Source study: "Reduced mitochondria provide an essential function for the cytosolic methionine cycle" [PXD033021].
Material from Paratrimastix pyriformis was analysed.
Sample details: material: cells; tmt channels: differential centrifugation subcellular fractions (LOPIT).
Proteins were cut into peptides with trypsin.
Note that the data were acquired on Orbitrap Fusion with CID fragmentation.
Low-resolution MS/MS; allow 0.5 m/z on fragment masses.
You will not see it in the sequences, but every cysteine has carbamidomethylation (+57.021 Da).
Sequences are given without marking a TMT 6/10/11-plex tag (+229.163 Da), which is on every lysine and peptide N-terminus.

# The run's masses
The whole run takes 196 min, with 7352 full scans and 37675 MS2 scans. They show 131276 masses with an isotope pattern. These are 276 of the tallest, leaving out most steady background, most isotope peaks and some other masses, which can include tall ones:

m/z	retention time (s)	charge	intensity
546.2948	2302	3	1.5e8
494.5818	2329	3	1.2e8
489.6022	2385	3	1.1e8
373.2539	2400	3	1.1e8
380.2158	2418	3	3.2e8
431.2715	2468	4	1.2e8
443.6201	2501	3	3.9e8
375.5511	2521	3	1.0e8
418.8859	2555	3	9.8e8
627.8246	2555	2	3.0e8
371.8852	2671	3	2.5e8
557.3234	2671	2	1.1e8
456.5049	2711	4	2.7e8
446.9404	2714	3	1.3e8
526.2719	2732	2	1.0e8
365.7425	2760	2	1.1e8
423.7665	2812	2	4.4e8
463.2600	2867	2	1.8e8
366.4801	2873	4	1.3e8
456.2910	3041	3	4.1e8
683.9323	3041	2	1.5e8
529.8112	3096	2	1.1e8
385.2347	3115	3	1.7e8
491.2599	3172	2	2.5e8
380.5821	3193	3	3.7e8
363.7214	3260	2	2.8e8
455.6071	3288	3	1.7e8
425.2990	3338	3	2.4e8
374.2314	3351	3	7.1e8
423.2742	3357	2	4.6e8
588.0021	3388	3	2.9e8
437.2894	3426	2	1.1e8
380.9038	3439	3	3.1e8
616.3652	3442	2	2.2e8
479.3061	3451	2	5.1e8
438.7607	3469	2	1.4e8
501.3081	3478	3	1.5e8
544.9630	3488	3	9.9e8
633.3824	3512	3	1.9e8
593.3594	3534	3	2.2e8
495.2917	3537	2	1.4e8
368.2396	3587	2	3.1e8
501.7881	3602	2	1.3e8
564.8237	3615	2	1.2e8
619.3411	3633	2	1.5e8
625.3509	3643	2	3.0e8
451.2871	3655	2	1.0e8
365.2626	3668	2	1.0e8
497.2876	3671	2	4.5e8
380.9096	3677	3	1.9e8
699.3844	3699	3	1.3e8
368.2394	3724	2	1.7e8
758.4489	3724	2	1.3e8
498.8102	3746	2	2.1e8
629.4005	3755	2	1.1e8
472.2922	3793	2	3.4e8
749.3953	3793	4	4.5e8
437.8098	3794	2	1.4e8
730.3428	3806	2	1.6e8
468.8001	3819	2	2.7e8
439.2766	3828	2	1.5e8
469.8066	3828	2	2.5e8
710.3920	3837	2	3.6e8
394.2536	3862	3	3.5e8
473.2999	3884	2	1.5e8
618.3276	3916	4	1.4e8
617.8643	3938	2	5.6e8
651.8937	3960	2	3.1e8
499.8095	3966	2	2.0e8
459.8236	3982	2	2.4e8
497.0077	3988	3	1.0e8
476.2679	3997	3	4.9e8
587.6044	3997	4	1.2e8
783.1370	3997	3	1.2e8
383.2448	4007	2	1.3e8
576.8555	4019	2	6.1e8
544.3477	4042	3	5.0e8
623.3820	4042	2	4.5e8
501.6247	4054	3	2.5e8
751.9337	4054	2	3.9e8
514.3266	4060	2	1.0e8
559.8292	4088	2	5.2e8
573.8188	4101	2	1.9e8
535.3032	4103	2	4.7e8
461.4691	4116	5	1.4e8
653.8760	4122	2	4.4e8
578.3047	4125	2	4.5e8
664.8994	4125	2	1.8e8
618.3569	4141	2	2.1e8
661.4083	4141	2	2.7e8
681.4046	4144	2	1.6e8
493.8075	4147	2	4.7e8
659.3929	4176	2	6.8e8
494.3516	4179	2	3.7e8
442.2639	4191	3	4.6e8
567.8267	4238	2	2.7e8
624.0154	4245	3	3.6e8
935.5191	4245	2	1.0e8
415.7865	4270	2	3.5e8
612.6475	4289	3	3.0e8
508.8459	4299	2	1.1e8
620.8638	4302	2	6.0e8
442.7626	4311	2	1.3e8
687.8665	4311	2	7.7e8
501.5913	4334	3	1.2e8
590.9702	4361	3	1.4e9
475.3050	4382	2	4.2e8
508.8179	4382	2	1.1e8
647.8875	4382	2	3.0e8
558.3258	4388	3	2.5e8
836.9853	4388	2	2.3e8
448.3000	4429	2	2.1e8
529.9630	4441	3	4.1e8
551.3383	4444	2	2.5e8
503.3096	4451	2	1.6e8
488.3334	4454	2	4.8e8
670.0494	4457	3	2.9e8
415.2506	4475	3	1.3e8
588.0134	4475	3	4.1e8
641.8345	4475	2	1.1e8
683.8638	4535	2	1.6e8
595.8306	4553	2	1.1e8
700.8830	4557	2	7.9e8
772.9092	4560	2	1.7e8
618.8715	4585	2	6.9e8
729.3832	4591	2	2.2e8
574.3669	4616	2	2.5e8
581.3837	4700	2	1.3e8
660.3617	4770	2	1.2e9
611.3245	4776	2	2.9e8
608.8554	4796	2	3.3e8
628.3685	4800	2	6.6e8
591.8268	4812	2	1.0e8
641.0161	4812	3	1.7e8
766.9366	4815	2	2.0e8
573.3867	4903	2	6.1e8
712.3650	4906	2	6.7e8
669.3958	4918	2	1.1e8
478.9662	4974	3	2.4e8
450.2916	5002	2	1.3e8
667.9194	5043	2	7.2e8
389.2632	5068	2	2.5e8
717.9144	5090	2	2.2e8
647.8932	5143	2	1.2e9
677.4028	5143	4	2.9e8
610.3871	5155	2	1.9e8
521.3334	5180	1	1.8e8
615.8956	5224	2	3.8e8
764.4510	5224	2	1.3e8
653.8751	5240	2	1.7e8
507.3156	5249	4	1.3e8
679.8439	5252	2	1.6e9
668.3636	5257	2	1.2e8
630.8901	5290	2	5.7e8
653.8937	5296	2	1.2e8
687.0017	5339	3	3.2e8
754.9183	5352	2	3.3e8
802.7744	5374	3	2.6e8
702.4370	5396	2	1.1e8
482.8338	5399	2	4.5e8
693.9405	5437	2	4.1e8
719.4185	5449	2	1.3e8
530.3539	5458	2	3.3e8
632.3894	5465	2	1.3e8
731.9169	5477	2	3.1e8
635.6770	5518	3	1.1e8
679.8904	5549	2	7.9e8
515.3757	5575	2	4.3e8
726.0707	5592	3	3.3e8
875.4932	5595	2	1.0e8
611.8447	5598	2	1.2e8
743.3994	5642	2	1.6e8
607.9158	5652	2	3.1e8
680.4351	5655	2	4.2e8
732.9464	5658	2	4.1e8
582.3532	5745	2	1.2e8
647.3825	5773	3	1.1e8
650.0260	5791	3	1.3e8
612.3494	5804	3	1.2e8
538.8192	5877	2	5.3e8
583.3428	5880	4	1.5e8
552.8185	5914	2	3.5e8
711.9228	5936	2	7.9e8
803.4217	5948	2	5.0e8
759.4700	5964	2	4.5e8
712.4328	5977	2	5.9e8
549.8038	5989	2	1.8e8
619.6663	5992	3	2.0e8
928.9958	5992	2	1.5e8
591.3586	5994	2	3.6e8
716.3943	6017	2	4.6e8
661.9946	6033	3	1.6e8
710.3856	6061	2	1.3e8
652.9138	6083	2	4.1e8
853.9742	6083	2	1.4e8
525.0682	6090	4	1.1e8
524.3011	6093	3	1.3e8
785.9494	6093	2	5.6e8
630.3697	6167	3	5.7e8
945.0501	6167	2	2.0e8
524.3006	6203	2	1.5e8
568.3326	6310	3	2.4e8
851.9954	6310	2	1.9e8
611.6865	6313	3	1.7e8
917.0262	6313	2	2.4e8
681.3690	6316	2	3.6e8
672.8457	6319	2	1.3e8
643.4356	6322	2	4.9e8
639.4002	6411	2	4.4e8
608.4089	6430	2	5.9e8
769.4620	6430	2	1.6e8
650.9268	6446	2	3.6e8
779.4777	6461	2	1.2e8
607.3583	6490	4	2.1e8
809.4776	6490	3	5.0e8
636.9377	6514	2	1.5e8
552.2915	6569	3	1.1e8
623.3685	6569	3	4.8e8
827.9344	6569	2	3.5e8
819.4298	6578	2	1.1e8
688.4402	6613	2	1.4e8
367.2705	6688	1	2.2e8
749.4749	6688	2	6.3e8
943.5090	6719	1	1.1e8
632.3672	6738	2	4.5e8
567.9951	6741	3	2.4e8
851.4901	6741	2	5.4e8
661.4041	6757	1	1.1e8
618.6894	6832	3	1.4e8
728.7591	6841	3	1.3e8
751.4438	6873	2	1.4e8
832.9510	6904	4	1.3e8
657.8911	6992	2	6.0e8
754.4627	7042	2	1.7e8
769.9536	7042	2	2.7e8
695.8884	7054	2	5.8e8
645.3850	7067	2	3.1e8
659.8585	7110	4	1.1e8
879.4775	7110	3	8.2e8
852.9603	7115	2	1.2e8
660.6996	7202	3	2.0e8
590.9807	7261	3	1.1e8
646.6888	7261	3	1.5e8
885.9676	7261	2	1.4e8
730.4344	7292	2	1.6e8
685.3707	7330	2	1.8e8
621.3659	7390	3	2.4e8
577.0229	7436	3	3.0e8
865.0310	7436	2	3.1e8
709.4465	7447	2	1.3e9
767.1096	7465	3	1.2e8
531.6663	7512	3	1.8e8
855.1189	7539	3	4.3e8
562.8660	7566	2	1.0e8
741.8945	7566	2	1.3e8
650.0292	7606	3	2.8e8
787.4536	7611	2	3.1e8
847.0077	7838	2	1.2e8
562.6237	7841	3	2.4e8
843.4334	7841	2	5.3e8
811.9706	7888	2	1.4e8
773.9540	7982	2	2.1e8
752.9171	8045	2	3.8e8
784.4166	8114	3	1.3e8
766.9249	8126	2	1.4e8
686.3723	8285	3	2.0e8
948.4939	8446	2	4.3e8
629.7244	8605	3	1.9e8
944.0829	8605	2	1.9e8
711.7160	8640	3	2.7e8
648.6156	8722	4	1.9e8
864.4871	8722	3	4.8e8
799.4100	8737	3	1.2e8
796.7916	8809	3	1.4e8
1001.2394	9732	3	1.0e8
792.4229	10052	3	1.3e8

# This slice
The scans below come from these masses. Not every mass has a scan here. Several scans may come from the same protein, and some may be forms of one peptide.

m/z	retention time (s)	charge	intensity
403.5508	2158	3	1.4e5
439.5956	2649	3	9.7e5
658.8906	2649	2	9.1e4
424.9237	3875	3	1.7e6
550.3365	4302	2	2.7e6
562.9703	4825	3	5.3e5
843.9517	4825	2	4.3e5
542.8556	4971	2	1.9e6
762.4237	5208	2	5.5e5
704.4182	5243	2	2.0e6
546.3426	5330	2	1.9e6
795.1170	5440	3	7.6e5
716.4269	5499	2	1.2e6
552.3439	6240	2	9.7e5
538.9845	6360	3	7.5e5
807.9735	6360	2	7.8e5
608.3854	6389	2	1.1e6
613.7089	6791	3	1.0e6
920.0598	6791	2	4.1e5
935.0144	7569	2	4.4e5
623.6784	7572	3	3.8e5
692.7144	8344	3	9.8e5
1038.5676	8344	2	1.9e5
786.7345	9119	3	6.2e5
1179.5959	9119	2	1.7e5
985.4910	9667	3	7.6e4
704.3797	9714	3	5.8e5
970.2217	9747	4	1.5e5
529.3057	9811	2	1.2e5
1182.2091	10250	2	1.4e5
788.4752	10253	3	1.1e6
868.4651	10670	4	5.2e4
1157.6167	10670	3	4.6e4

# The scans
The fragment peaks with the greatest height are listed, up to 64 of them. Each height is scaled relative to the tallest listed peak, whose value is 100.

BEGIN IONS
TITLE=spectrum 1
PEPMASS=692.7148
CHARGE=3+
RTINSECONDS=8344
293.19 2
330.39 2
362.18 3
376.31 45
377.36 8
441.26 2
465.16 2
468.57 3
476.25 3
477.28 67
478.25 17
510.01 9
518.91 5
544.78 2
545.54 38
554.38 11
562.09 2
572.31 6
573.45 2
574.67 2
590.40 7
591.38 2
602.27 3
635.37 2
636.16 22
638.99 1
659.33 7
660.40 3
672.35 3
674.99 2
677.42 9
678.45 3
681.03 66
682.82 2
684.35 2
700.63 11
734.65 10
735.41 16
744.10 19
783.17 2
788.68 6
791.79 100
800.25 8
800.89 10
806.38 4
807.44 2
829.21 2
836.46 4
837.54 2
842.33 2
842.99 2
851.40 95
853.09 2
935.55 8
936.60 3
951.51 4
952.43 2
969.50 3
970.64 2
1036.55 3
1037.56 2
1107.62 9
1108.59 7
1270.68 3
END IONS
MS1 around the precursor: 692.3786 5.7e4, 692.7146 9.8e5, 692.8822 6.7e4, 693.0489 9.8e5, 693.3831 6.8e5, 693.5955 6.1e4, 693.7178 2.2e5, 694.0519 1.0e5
Peaks accounted for: 376.31 is y1 +K | 477.28 is y2 +T | 590.40 is y3 +L | 677.42 is y4 +S | 806.38 is y5 +E | 969.50 is y6 +Y | 602.27 is b4 | 836.46 is b6 +SF | 935.55 is b7 +V | 1036.55 is b8 +T | 518.91 is b8^2+ | 1107.62 is b9 +A | 554.38 is b9^2+ | 1270.68 is b10 +Y | 636.16 is b10^2+ | 700.63 is b11^2+ +E | 744.10 is b12^2+ +S | 800.89 is b13^2+ +L | 851.40 is b14^2+ +T | 572.31 is y3-18 | 951.51 is y6-18 | 510.01 is b8-18^2+ | 545.54 is b9-18^2+ | 791.79 is b13-18^2+ | 377.36 is y1 13C | 478.25 is y2 13C | 573.45 is y3-18 13C | 591.38 is y3 13C | 678.45 is y4 13C | 837.54 is b6 13C | 936.60 is b7 13C | 952.43 is y6-18 13C | 970.64 is y6 13C | 1037.56 is b8 13C | 1108.59 is b9 13C
Ranked matches: {"GSVESFVTAYESLTK": "very high"}

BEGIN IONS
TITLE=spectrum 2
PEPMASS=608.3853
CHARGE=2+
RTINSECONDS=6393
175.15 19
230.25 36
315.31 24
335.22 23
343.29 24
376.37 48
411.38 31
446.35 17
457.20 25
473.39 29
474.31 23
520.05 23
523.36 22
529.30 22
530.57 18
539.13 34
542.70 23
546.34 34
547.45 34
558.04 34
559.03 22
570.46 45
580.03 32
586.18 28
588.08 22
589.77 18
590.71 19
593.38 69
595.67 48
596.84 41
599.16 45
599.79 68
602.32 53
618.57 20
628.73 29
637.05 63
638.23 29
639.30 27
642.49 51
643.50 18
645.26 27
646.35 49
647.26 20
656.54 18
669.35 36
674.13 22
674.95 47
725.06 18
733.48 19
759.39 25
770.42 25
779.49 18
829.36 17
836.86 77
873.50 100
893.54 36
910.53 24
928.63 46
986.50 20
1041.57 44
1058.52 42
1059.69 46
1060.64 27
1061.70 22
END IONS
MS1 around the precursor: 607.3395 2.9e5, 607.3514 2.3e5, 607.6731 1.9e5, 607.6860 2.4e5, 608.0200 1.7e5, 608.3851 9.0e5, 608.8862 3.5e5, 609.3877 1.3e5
Peaks accounted for: 175.15 is y1 +R | 446.35 is y4 +SAL | 646.35 is y6 +VT | 759.39 is y7 +I | 873.50 is y8 +N | 343.29 is b1 +L | 457.20 is b2 +N | 570.46 is b3 +I | 669.35 is b4 +V | 770.42 is b5 +T | 928.63 is b7 +SA | 1041.57 is b8 +L | 529.30 is y5-18 | 910.53 is b7-18 | 315.31 is a1 | 599.79 is precursor-18^2+ | 647.26 is y6 13C
Ranked matches: {"LNIVTSALR": "very high"}

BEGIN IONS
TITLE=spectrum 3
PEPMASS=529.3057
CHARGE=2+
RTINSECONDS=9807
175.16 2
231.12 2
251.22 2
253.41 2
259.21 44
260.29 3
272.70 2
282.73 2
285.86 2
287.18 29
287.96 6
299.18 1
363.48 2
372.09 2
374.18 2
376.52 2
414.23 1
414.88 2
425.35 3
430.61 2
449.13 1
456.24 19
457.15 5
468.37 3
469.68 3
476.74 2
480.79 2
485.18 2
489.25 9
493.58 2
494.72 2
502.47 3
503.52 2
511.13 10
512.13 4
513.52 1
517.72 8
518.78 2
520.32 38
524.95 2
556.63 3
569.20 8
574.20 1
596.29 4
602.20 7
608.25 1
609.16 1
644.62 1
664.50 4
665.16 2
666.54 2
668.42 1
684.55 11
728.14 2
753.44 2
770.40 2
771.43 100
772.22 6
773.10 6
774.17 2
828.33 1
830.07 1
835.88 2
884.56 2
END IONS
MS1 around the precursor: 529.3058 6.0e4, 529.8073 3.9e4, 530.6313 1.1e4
Peaks accounted for: 175.16 is y1 +R | 456.24 is y4 +PAL | 684.55 is y6 +MP | 771.43 is y7 +S | 287.18 is b1 +G | 374.18 is b2 +S | 602.20 is b4 +MP | 259.21 is a1 | 520.32 is precursor-18^2+ | 457.15 is y4 13C
Ranked matches: {"GSMPPALR": "very low"}

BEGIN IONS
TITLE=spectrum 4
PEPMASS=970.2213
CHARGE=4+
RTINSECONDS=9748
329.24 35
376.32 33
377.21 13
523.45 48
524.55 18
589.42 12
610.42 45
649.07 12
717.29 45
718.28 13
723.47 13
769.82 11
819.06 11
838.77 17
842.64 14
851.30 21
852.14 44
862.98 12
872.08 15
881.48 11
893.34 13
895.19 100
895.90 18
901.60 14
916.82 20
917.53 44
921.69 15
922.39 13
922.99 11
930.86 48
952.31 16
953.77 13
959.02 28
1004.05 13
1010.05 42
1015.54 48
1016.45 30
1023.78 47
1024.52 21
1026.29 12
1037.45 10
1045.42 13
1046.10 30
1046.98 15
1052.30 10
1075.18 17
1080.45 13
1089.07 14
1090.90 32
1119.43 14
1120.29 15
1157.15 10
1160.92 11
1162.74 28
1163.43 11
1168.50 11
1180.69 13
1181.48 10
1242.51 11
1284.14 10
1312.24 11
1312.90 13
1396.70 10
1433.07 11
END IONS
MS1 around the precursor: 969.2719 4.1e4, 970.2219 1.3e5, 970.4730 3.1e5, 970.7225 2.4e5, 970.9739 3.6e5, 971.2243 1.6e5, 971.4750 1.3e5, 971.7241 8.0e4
Peaks accounted for: 376.32 is y1 +K | 523.45 is y2 +F | 610.42 is y3 +S | 723.47 is y4 +L | 838.77 is y5 +D | 895.19 is y15^2+ | 930.86 is y16^2+ +A | 329.24 is b1 +V | 589.42 is b3 +PY | 717.29 is b4 +Q | 901.60 is b6 +PS | 1015.54 is b7 +N | 1312.90 is b10 +PEA | 1010.05 is b15^2+ | 1045.42 is b16^2+ +A | 1089.07 is b17^2+ +S | 921.69 is y16-18^2+ | 1023.78 is y17^2+ or y8 | 524.55 is y2 13C | 718.28 is b4 13C | 1016.45 is b7 13C
Ranked matches: {"VPYQPSNPEASCCLWASPEAFSFGGADLSFK": "very high"}

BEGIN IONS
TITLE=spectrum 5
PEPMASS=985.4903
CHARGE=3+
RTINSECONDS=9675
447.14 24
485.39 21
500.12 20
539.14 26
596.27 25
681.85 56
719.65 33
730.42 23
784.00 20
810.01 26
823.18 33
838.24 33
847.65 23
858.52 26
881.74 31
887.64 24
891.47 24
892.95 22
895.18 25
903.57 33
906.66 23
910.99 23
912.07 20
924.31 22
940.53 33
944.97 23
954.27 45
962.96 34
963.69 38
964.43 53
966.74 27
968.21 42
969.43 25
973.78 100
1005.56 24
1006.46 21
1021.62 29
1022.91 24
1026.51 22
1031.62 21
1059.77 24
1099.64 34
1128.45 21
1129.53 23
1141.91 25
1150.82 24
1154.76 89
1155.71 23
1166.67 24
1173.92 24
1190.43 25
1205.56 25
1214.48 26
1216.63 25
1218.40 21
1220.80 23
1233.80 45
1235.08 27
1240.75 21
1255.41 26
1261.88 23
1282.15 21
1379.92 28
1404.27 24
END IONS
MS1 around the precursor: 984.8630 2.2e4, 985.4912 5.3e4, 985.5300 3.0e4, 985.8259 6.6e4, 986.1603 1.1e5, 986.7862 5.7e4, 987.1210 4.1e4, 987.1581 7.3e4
Peaks accounted for: 1005.56 is y9 | 1233.80 is y11 +DL | 485.39 is b3 +VGV | 719.65 is b5 +AY | 847.65 is b6 +Q | 1379.92 is b11 | 1154.76 is b19^2+ | 1190.43 is b20^2+ +A | 1216.63 is y11-17 | 447.14 is y8^2+ or y4 | 966.74 is b16-18^2+ or y17-18^2+
Ranked matches: {"VGVAYQSACTLDLNDLLNMAESQGR": "low"}

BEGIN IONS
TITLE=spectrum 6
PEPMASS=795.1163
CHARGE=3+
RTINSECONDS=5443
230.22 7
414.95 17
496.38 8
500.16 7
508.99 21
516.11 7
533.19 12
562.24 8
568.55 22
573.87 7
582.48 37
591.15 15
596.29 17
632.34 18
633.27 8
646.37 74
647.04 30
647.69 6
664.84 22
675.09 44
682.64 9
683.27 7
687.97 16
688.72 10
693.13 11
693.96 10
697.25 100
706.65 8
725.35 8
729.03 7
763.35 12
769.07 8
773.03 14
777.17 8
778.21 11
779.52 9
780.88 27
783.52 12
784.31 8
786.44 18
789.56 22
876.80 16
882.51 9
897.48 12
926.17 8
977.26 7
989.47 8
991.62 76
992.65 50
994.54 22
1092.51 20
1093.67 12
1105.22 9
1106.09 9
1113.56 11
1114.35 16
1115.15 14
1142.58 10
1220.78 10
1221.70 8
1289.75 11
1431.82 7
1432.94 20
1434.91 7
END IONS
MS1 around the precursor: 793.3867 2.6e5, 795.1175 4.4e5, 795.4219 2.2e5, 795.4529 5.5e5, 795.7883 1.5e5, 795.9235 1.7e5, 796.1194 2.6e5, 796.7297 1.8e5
Peaks accounted for: 533.19 is y4 | 632.34 is y5 +V | 991.62 is y8 +PVY | 496.38 is y8^2+ | 1092.51 is y9 +T | 1220.78 is y10 +Q | 414.95 is b3^2+ +KLQ | 508.99 is b5^2+ +ST | 582.48 is b6^2+ +F | 646.37 is b7^2+ +Q | 697.25 is b8^2+ +T | 876.80 is b11^2+ +PVY | 926.17 is b12^2+ +V | 1105.22 is b15^2+ +TQE | 516.11 is y4-17 | 682.64 is b2-18 | 897.48 is b4-18 | 687.97 is b8-18^2+ | 778.21 is y13^2+ or y6-17 | 633.27 is y5 13C | 992.65 is y8 13C | 1093.67 is y9 13C | 1221.70 is y10 13C
Ranked matches: {"KLQSTFQTPVYVTQER": "very high"}

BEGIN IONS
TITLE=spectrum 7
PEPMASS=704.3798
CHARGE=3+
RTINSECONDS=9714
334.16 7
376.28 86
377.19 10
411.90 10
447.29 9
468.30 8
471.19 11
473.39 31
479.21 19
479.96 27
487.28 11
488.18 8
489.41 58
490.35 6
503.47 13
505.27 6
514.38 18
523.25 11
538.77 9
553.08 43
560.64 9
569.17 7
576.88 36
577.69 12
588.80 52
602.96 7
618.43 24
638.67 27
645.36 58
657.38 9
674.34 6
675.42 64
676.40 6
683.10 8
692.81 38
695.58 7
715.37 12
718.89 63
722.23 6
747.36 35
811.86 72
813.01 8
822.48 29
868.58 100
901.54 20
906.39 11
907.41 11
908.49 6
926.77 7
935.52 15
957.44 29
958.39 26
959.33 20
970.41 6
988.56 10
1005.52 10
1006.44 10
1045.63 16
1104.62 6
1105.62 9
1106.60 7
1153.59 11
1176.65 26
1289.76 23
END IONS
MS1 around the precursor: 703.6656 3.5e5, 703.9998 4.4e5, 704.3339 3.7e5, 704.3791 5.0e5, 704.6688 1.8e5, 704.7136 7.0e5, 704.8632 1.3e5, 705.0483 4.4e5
Peaks accounted for: 376.28 is y1 +K | 489.41 is y2 +L | 618.43 is y3 +E | 675.42 is y4 +G | 822.48 is y5 +F | 411.90 is y5^2+ | 935.52 is y6 +L | 468.30 is y6^2+ | 715.37 is b5 | 901.54 is b6 +W | 988.56 is b7 +S | 1045.63 is b8 +G | 523.25 is b8^2+ | 1176.65 is b9 +M | 588.80 is b9^2+ | 1289.76 is b10 +L | 645.36 is b10^2+ | 718.89 is b11^2+ +F | 747.36 is b12^2+ +G | 811.86 is b13^2+ +E | 868.58 is b14^2+ +L | 657.38 is y4-18 | 1105.62 is y8-18 | 514.38 is b8-18^2+ | 377.19 is y1 13C | 490.35 is y2 13C | 676.40 is y4 13C
Ranked matches: {"GAIDEWSGMLFGELK": "very high"}

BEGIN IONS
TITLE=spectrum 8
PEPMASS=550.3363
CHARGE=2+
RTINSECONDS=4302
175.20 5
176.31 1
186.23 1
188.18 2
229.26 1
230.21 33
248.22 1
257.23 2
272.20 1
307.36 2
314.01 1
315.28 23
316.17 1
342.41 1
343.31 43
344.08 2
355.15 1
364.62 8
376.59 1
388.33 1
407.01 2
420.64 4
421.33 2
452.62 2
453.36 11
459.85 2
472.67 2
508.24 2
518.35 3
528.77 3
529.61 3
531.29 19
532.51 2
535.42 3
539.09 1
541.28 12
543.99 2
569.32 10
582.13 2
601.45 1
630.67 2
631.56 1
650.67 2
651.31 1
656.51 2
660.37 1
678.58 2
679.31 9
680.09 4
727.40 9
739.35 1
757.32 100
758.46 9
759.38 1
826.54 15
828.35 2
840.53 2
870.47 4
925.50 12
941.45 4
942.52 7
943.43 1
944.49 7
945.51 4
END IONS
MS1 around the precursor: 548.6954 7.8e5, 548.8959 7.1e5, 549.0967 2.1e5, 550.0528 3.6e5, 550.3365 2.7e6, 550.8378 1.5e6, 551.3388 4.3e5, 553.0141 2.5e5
Peaks accounted for: 175.20 is y1 +R | 531.29 is y5 | 757.32 is y7 +PE | 343.31 is b1 +I | 569.32 is b3 +PE | 727.40 is b5 +SA | 826.54 is b6 +V | 925.50 is b7 +V | 315.28 is a1 | 758.46 is y7 13C
Ranked matches: {"IPESAVVR": "high"}

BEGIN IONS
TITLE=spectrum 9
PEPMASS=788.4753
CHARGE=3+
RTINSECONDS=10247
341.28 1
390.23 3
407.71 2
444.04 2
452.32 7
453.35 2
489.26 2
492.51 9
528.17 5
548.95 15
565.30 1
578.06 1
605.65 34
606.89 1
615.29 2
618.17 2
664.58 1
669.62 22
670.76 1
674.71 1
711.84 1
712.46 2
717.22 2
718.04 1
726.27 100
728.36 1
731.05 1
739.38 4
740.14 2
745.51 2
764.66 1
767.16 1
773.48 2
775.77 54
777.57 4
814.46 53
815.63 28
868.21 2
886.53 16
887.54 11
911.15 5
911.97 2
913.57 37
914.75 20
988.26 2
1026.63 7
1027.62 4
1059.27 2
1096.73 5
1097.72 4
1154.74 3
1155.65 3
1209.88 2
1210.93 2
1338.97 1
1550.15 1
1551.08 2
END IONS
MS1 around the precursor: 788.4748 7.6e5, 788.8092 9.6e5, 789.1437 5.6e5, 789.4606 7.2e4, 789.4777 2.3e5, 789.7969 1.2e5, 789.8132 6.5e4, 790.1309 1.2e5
Peaks accounted for: 390.23 is y3 +SQR | 814.46 is y7 | 913.57 is y8 +V | 1026.63 is y9 +I | 1154.74 is y10 +Q | 739.38 is y13^2+ +PIL | 911.15 is y16^2+ +TEL | 773.48 is b5 | 886.53 is b6 +L | 492.51 is b7^2+ +P | 1096.73 is b8 +I | 548.95 is b8^2+ | 1209.88 is b9 +L | 605.65 is b9^2+ | 669.62 is b10^2+ +Q | 726.27 is b11^2+ +I | 775.77 is b12^2+ +V | 815.63 is y7 13C | 887.54 is b6 13C | 914.75 is y8 13C | 1027.62 is y9 13C | 1097.72 is b8 13C | 1155.65 is y10 13C | 1210.93 is b9 13C
Ranked matches: {"VLTTELPILQIVPVEVSQR": "very high"}

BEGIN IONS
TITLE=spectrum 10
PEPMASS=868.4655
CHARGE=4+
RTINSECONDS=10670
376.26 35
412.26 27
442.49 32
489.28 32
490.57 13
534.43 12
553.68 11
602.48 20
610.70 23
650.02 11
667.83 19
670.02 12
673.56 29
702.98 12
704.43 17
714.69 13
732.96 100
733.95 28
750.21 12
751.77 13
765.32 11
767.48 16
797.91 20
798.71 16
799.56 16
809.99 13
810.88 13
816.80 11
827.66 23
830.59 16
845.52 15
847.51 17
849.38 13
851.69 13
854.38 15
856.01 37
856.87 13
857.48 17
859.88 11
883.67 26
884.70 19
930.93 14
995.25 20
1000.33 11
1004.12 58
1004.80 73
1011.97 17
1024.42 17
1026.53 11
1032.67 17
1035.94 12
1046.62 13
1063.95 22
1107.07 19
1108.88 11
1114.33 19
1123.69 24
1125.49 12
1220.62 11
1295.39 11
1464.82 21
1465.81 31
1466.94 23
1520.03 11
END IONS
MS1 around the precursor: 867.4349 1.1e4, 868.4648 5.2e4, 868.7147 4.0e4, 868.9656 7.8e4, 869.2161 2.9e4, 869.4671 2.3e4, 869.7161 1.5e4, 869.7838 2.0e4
Peaks accounted for: 376.26 is y1 +K | 489.28 is y2 +L | 602.48 is y3 +L | 673.56 is y4 +A | 883.67 is y6 +PI | 442.49 is y6^2+ | 750.21 is y11^2+ | 856.01 is y13^2+ +DP | 1004.12 is y16^2+ +PQA | 1464.82 is b10 | 732.96 is b10^2+ | 1107.07 is b17-18^2+
Ranked matches: {"LICFIDDLNMPQADPEETQQPIALLK": "high"}

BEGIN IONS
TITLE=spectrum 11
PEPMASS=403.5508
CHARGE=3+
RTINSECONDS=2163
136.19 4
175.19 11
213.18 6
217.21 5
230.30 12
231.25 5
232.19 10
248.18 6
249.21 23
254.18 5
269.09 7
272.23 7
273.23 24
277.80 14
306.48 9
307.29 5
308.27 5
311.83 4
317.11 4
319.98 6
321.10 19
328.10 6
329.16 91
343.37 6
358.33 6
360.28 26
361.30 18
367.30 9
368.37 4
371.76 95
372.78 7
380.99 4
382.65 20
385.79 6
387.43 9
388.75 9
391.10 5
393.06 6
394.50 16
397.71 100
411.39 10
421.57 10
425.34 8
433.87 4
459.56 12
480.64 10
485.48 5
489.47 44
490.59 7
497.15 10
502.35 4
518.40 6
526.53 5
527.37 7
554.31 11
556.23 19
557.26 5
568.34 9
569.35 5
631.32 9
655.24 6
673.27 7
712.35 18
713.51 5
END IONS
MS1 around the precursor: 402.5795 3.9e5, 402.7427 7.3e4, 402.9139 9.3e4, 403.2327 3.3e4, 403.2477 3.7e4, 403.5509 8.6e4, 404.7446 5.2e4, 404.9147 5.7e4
Peaks accounted for: 175.19 is y1 +R | 232.19 is y2 +G | 360.28 is y3 +Q | 497.15 is y4 +H | 249.21 is y4^2+ | 554.31 is y5 +G | 277.80 is y5^2+ | 556.23 is b2 +YY | 712.35 is b4 +VG | 425.34 is b5^2+ +H | 489.47 is b6^2+ +Q | 397.71 is precursor-18^3+ | 136.19 is Y immonium | 557.26 is b2 13C | 713.51 is b4 13C
Ranked matches: {"YYVGHQGR": "very high"}

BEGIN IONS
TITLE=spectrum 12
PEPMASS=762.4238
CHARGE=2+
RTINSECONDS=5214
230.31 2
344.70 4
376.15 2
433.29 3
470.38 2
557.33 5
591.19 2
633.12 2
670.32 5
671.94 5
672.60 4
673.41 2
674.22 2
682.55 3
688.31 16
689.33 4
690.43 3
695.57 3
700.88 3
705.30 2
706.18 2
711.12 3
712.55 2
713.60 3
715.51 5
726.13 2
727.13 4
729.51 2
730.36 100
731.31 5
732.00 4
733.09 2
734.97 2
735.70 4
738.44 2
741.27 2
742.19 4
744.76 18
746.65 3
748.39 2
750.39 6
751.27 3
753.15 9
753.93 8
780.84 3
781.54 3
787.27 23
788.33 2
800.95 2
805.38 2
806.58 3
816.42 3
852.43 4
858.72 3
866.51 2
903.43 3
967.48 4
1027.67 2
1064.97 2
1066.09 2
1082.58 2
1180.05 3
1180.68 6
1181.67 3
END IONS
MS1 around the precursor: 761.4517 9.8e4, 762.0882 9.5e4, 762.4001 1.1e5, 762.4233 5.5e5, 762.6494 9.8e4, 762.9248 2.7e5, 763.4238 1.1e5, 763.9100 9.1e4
Peaks accounted for: 852.43 is y5 | 967.48 is y6 +D | 1082.58 is y7 +D | 557.33 is b3 +IVD | 748.39 is y4-17 | 753.15 is precursor-18^2+
Ranked matches: {"IVDDSEIM(+15.99)K": "high"}

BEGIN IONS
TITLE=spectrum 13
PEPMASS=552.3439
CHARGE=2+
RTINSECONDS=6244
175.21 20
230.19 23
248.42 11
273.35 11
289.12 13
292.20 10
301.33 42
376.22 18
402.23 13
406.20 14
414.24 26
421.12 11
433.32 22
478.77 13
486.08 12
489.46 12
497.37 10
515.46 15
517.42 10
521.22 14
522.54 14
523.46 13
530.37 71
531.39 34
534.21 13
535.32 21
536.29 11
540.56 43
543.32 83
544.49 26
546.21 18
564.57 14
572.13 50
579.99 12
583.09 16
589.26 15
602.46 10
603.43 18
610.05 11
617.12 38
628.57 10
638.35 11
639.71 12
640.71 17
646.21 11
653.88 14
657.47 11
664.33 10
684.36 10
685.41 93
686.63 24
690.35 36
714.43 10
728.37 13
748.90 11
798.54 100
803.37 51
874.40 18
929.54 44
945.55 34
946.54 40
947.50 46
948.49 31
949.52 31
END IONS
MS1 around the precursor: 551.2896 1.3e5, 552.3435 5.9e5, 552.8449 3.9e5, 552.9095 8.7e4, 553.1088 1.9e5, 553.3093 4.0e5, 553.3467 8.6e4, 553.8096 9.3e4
Peaks accounted for: 175.21 is y1 +R | 589.26 is y5 | 690.35 is y6 +T | 803.37 is y7 +I | 414.24 is b2 +AI | 685.41 is b5 +TGL | 798.54 is b6 +L | 929.54 is b7 +M | 289.12 is y2-17 | 497.37 is b3-18 | 402.23 is y3-17 or y7^2+ | 543.32 is precursor-18^2+
Ranked matches: {"AITGLLMR": "high"}

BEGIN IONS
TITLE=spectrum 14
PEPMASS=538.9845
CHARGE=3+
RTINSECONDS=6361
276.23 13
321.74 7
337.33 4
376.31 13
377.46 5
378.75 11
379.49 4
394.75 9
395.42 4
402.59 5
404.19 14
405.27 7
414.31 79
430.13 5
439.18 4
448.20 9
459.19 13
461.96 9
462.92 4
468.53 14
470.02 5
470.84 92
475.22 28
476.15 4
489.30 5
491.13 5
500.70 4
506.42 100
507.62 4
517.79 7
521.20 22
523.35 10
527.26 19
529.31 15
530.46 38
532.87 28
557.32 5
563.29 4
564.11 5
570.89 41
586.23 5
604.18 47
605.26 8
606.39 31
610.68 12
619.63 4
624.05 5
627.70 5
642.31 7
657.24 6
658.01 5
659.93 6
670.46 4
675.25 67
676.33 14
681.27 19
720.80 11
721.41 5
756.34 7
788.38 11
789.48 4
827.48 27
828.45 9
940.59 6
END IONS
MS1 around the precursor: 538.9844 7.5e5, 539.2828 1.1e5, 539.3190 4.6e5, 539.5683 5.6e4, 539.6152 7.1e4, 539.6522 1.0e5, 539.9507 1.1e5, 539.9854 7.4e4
Peaks accounted for: 276.23 is y2 +TR | 404.19 is y3 +Q | 475.22 is y4 +A | 604.18 is y5 +E | 675.25 is y6 +A | 788.38 is y7 +L | 394.75 is y7^2+ | 529.31 is b3 +TVV | 642.31 is b4 +L | 756.34 is b5 +N | 378.75 is b5^2+ | 827.48 is b6 +A | 414.31 is b6^2+ | 940.59 is b7 +L | 470.84 is b7^2+ | 506.42 is b8^2+ +A | 570.89 is b9^2+ +E | 606.39 is b10^2+ +A | 670.46 is b11^2+ +Q | 720.80 is b12^2+ +T | 586.23 is y5-18 | 461.96 is b7-18^2+ | 476.15 is y4 13C | 605.26 is y5 13C | 676.33 is y6 13C | 789.48 is y7 13C | 828.45 is b6 13C
Ranked matches: {"TVVLNALAEAQTR": "very high"}

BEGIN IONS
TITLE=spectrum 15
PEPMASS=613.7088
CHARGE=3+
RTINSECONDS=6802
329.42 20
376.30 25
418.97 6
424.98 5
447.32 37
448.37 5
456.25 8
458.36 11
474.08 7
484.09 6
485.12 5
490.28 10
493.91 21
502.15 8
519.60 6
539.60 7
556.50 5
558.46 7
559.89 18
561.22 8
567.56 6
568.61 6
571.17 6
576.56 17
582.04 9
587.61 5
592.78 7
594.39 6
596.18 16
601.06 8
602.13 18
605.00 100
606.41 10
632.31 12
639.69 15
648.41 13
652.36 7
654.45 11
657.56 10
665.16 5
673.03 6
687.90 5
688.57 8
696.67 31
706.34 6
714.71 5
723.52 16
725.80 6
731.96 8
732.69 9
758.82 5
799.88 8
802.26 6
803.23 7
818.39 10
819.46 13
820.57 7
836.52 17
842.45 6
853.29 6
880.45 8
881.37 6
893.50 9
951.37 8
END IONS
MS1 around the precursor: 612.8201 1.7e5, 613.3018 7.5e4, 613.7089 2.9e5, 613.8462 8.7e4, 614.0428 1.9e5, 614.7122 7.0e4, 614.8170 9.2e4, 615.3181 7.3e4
Peaks accounted for: 376.30 is y1 +K | 447.32 is y2 +A | 576.56 is y3 +E | 818.39 is y5 +NQ | 594.39 is y9^2+ | 456.25 is b2 +LL | 652.36 is b4 +PV | 723.52 is b5 +A | 836.52 is b6 +L | 893.50 is b7 +G | 632.31 is b10^2+ +QNQ | 696.67 is b11^2+ +E | 732.69 is b12^2+ +A | 448.37 is y2 13C
Ranked matches: {"LLPVALGQNQEAK": "very high"}

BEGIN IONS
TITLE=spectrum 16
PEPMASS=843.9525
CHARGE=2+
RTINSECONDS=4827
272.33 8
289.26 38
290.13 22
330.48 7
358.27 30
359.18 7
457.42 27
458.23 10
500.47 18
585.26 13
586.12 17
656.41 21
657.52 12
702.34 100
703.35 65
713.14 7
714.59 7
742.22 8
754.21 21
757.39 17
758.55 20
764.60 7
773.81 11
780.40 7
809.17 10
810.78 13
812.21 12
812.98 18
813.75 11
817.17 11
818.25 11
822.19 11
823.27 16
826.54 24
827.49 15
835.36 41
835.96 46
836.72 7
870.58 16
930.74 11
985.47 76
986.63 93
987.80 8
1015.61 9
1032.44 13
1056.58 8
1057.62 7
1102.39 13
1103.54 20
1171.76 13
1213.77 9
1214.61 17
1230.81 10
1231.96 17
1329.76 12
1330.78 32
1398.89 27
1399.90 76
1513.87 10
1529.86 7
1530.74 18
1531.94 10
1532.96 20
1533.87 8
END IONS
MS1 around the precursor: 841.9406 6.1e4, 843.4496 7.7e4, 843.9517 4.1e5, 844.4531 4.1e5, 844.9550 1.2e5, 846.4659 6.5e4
Peaks accounted for: 289.26 is y2 +NR | 702.34 is y6 | 817.17 is y7 +D | 930.74 is y8 +L | 1102.39 is y10 +AT | 1230.81 is y11 +Q | 1329.76 is y12 +V | 358.27 is b1 +Q | 457.42 is b2 +V | 585.26 is b3 +Q | 656.41 is b4 +A | 757.39 is b5 +T | 870.58 is b6 +L | 985.47 is b7 +D | 1056.58 is b8 +A | 1398.89 is b11 +NLD | 330.48 is a1 | 835.36 is precursor-18^2+ | 359.18 is b1 13C | 458.23 is b2 13C | 657.52 is b4 13C
Ranked matches: {"QVQATLDANLDNR": "very high"}

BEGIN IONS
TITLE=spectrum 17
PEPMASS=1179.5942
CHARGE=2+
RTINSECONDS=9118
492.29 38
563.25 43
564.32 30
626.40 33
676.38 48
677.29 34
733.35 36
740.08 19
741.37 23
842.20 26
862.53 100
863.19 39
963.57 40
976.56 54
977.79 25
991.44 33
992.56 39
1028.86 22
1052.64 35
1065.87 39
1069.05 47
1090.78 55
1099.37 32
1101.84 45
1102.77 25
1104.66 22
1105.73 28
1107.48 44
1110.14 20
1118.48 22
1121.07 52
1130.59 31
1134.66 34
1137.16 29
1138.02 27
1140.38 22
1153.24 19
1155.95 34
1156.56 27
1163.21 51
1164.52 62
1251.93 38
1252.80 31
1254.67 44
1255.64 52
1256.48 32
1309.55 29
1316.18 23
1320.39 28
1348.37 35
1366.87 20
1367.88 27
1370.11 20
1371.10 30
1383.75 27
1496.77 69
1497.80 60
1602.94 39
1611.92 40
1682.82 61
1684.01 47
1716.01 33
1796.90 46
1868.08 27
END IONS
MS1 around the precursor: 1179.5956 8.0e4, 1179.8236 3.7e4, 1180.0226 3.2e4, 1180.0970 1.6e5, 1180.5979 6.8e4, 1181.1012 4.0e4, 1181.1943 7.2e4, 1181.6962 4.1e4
Peaks accounted for: 492.29 is y4 | 733.35 is y6 +IQ | 976.56 is y9 +GGE | 1107.48 is y10 +M | 1254.67 is y11 +F | 1367.88 is y12 +I | 1496.77 is y13 +E | 1611.92 is y14 +D | 1682.82 is y15 +A | 842.20 is y15^2+ | 563.25 is b3 +VYA | 676.38 is b4 +I | 991.44 is b7 +ADE | 1104.66 is b8 +I | 740.08 is y13-18^2+ | 963.57 is a7 | 862.53 is y7 or b6 | 1497.80 is y13 13C | 1684.01 is y15 13C
Ranked matches: {"VYAIADEIFMGGEIQETSR": "very high"}

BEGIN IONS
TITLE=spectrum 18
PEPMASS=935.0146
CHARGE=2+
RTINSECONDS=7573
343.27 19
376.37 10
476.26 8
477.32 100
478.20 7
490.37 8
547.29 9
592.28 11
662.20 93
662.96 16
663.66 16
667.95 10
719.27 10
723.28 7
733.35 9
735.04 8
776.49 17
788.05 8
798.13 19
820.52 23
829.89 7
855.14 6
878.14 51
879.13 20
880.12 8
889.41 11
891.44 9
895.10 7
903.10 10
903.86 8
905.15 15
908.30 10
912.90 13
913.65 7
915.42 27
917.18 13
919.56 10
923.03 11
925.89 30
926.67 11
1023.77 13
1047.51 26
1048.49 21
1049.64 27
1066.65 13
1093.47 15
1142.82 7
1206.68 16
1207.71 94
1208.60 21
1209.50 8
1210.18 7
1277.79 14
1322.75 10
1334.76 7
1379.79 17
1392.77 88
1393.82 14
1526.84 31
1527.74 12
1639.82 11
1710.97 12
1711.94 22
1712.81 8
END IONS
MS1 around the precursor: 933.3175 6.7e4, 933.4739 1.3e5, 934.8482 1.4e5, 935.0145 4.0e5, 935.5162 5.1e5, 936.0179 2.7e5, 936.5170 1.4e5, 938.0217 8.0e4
Peaks accounted for: 376.37 is y1 +K | 477.32 is y2 +T | 592.28 is y3 +D | 776.49 is y5 +LA | 1049.64 is y7 +LC | 1207.71 is y9 +GT | 1322.75 is y10 +D | 662.20 is y10^2+ | 1379.79 is y11 +G | 1526.84 is y12 +F | 343.27 is b1 +I | 490.37 is b2 +F | 547.29 is b3 +G | 820.52 is b6 +DGT | 1093.47 is b8 +LC | 1206.68 is b9 +L | 1277.79 is b10 +A | 1392.77 is b11 +D | 919.56 is y6-17 | 925.89 is precursor-18^2+ | 478.20 is y2 13C | 1208.60 is y9 13C | 1393.82 is b11 13C | 1527.74 is y12 13C
Ranked matches: {"IFGDGTLCLADTK": "very high"}

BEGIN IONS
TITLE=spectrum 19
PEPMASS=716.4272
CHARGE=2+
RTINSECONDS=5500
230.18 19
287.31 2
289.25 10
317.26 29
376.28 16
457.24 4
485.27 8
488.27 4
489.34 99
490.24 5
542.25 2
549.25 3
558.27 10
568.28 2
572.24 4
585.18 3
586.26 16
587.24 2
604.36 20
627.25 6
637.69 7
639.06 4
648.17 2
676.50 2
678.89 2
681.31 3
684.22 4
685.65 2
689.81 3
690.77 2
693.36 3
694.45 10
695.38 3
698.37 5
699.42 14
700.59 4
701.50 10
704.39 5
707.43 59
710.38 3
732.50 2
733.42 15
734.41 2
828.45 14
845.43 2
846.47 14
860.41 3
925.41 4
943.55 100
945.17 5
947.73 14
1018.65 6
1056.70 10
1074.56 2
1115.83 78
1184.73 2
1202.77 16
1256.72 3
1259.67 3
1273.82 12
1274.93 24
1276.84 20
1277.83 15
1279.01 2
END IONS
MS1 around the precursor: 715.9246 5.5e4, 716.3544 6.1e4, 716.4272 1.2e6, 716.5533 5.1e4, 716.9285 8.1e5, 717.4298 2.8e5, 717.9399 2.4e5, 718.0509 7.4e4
Peaks accounted for: 376.28 is y1 +K | 489.34 is y2 +L | 604.36 is y3 +D | 733.42 is y4 +E | 846.47 is y5 +L | 947.73 is y6 +T | 1018.65 is y7 +A | 1115.83 is y8 +P | 317.26 is b1 +S | 485.27 is b3 +PA | 586.26 is b4 +T | 699.42 is b5 +L | 828.45 is b6 +E | 943.55 is b7 +D | 1056.70 is b8 +L | 568.28 is b4-18 | 681.31 is b5-18 | 925.41 is b7-18 | 289.25 is a1 | 457.24 is a3 | 558.27 is y8^2+ or a4 | 707.43 is precursor-18^2+ | 490.24 is y2 13C | 587.24 is b4 13C | 700.59 is b5 13C | 734.41 is y4 13C
Ranked matches: {"SPATLEDLK": "very high"}

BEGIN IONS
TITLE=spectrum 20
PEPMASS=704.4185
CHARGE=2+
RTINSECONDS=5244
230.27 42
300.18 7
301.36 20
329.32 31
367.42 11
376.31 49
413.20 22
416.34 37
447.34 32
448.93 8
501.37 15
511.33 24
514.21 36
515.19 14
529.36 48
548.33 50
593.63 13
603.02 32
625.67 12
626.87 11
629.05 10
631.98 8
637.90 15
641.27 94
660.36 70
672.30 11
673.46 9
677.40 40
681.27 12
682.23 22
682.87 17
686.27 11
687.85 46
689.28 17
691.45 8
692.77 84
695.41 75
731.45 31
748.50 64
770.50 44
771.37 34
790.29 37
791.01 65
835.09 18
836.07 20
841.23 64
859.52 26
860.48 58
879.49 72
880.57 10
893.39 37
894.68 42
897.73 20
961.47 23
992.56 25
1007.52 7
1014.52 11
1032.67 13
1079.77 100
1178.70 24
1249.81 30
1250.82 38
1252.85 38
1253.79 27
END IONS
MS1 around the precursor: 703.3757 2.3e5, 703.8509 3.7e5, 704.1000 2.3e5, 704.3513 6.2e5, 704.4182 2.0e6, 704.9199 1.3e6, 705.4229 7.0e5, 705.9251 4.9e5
Peaks accounted for: 376.31 is y1 +K | 447.34 is y2 +A | 548.33 is y3 +T | 677.40 is y4 +E | 748.50 is y5 +A | 879.49 is y6 +M | 992.56 is y7 +I | 1079.77 is y8 +S | 329.32 is b1 +V | 416.34 is b2 +S | 529.36 is b3 +I | 660.36 is b4 +M | 731.45 is b5 +A | 860.48 is b6 +E | 961.47 is b7 +T | 1032.67 is b8 +A | 511.33 is b3-18 | 1014.52 is b8-18 | 301.36 is a1 | 501.37 is a3 | 695.41 is precursor-18^2+ | 880.57 is y6 13C
Ranked matches: {"VSIMAETAK": "very high"}

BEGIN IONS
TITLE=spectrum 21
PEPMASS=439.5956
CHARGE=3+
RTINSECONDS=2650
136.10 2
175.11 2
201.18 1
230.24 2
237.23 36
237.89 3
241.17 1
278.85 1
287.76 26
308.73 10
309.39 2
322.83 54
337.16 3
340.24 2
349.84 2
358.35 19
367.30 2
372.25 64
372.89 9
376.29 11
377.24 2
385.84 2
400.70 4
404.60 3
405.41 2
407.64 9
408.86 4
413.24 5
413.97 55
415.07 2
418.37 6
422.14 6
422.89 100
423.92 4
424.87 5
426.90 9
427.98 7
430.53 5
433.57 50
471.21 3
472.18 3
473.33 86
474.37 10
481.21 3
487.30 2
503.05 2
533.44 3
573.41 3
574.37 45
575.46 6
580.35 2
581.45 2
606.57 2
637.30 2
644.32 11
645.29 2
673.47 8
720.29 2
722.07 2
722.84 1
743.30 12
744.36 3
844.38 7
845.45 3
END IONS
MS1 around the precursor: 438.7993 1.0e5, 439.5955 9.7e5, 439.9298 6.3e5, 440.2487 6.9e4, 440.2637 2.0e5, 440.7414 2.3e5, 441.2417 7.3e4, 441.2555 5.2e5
Peaks accounted for: 376.29 is y1 +K | 473.33 is y2 +P | 237.23 is y2^2+ | 574.37 is y3 +T | 287.76 is y3^2+ | 673.47 is y4 +V | 337.16 is y4^2+ | 481.21 is b2 +HN | 644.32 is b3 +Y | 322.83 is b3^2+ | 743.30 is b4 +V | 372.25 is b4^2+ | 844.38 is b5 +T | 422.89 is b5^2+ | 471.21 is b6^2+ +P | 358.35 is y1-18 | 413.97 is b5-18^2+ | 433.57 is precursor-18^3+ | 377.24 is y1 13C | 474.37 is y2 13C | 575.46 is y3 13C | 645.29 is b3 13C | 744.36 is b4 13C | 845.45 is b5 13C
Ranked matches: {"HNYVTPK": "very high"}

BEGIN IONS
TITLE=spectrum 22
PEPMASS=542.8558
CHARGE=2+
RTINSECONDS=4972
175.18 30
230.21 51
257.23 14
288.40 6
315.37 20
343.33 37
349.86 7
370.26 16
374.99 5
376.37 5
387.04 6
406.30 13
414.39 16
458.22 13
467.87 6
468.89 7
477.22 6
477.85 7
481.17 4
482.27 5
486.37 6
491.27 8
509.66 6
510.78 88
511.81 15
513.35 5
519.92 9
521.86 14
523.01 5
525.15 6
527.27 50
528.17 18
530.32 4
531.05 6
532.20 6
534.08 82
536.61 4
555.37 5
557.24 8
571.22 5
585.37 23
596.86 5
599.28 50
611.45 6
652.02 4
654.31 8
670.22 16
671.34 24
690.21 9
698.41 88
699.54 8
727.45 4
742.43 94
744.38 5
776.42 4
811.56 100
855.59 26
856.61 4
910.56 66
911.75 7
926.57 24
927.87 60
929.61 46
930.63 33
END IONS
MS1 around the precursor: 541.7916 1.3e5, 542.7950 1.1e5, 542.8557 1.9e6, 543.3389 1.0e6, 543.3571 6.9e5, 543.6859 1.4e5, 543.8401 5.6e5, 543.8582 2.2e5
Peaks accounted for: 175.18 is y1 +R | 486.37 is y4 +VLV | 557.24 is y5 +A | 671.34 is y6 +N | 742.43 is y7 +A | 343.33 is b1 +I | 414.39 is b2 +A | 599.28 is b4 +NA | 698.41 is b5 +V | 811.56 is b6 +L | 910.56 is b7 +V | 257.23 is y2-17 | 370.26 is y3-17 | 654.31 is y6-17 | 315.37 is a1 | 534.08 is precursor-18^2+ | 699.54 is b5 13C | 911.75 is b7 13C
Ranked matches: {"IANAVLVR": "very high"}

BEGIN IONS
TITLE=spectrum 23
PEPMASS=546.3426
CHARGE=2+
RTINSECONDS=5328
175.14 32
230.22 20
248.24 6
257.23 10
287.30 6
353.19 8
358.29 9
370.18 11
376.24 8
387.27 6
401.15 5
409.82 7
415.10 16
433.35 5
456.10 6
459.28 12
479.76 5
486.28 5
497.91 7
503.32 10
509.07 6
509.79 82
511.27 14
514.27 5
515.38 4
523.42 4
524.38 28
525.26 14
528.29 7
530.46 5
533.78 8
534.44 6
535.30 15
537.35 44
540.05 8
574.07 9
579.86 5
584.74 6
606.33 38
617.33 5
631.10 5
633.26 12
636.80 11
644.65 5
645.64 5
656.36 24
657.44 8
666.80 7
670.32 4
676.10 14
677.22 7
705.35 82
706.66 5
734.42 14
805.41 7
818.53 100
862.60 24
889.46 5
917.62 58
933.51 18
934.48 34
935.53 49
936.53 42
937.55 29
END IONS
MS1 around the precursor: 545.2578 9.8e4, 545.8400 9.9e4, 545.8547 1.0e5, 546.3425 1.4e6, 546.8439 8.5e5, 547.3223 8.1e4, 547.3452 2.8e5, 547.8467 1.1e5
Peaks accounted for: 175.14 is y1 +R | 387.27 is y3 +LV | 486.28 is y4 +V | 633.26 is y5 +F | 734.42 is y6 +T | 805.41 is y7 +A | 287.30 is b1 +G | 358.29 is b2 +A | 459.28 is b3 +T | 606.33 is b4 +F | 705.35 is b5 +V | 818.53 is b6 +L | 917.62 is b7 +V | 257.23 is y2-17 | 370.18 is y3-17 | 537.35 is precursor-18^2+
Ranked matches: {"GATFVLVR": "very high"}

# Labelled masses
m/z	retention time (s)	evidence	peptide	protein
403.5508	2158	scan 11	YYVGHQGR	Mago nashi-like protein (A0ABQ8UQ87)
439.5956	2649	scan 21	HNYVTPK	Dynein-1-alpha heavy chain (A0ABQ8UIC2)
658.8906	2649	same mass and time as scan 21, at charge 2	HNYVTPK	Dynein-1-alpha heavy chain (A0ABQ8UIC2)
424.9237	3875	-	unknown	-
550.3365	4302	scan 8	IPESAVVR	Dynein-1-alpha heavy chain (A0ABQ8UIC2)
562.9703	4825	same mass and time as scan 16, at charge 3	QVQATLDANLDNR	Dynein-1-alpha heavy chain (A0ABQ8UIC2)
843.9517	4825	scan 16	QVQATLDANLDNR	Dynein-1-alpha heavy chain (A0ABQ8UIC2)
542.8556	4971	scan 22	IANAVLVR	Dynein-1-alpha heavy chain (A0ABQ8UIC2)
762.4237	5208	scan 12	IVDDSEIM(+15.99)K	Mago nashi-like protein (A0ABQ8UQ87)
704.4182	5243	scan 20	VSIMAETAK	Dynein-1-alpha heavy chain (A0ABQ8UIC2)
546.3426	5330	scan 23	GATFVLVR	Zinc finger protein (A0ABQ8UVP6)
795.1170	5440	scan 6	KLQSTFQTPVYVTQER	Dynein-1-alpha heavy chain (A0ABQ8UIC2)
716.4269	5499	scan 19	SPATLEDLK	Dynein-1-alpha heavy chain (A0ABQ8UIC2)
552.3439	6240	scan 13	AITGLLMR	Zinc finger protein (A0ABQ8UVP6)
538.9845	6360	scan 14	TVVLNALAEAQTR	Dynein-1-alpha heavy chain (A0ABQ8UIC2)
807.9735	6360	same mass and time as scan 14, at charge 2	TVVLNALAEAQTR	Dynein-1-alpha heavy chain (A0ABQ8UIC2)
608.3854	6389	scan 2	LNIVTSALR	Zinc finger protein (A0ABQ8UVP6)
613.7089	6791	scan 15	LLPVALGQNQEAK	Dynein-1-alpha heavy chain (A0ABQ8UIC2)
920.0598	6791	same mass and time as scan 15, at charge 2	LLPVALGQNQEAK	Dynein-1-alpha heavy chain (A0ABQ8UIC2)
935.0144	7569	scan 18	IFGDGTLCLADTK	Transmembrane protein (A0ABQ8UAZ3)
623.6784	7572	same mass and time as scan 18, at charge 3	IFGDGTLCLADTK	Transmembrane protein (A0ABQ8UAZ3)
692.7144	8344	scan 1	GSVESFVTAYESLTK	Dynein-1-alpha heavy chain (A0ABQ8UIC2)
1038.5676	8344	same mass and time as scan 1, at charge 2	GSVESFVTAYESLTK	Dynein-1-alpha heavy chain (A0ABQ8UIC2)
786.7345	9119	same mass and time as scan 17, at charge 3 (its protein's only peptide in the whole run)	VYAIADEIFMGGEIQETSR	AP complex subunit sigma (A0ABQ8UED3) (rests on one peptide)
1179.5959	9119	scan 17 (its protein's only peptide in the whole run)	VYAIADEIFMGGEIQETSR	AP complex subunit sigma (A0ABQ8UED3) (rests on one peptide)
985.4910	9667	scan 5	VGVAYQSACTLDLNDLLNMAESQGR (only a guess)	Transmembrane protein (A0ABQ8UAZ3), if the peptide is right
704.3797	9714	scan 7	GAIDEWSGMLFGELK	Dynein-1-alpha heavy chain (A0ABQ8UIC2)
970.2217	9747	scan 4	VPYQPSNPEASCCLWASPEAFSFGGADLSFK	Zinc finger protein (A0ABQ8UVP6)
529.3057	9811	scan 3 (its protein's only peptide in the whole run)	GSMPPALR (only a guess)	Uncharacterized protein (A0ABQ8UDJ5), if the peptide is right (rests on one peptide)
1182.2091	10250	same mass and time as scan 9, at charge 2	VLTTELPILQIVPVEVSQR	Dynein-1-alpha heavy chain (A0ABQ8UIC2)
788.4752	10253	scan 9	VLTTELPILQIVPVEVSQR	Dynein-1-alpha heavy chain (A0ABQ8UIC2)
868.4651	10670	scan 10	LICFIDDLNMPQADPEETQQPIALLK	Dynein-1-alpha heavy chain (A0ABQ8UIC2)
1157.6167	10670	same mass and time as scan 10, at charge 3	LICFIDDLNMPQADPEETQQPIALLK	Dynein-1-alpha heavy chain (A0ABQ8UIC2)

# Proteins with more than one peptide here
- Scans 1, 6, 7, 8, 9, 10, 14, 15, 16, 19, 20, 21 and 22: 13 peptides of Dynein-1-alpha heavy chain (PAPYR_6141, A0ABQ8UIC2). These scans cover residues 114-128, 742-749, 1045-1052, 1187-1195, 1376-1390, 1615-1623, 2266-2278, 2651-2663, 2676-2701, 3170-3176, 4152-4164 and 4701-4735 of its 4770 residues.
- Scans 2, 4, 13 and 23: 4 peptides of Zinc finger protein (PAPYR_435, A0ABQ8UVP6). These scans cover residues 449-457, 805-812, 954-961 and 998-1028 of its 1076 residues.
- Scans 11 and 12: 2 peptides of Mago nashi-like protein (PAPYR_3505, A0ABQ8UQ87). These scans cover residues 44-51 and 98-106 of its 181 residues.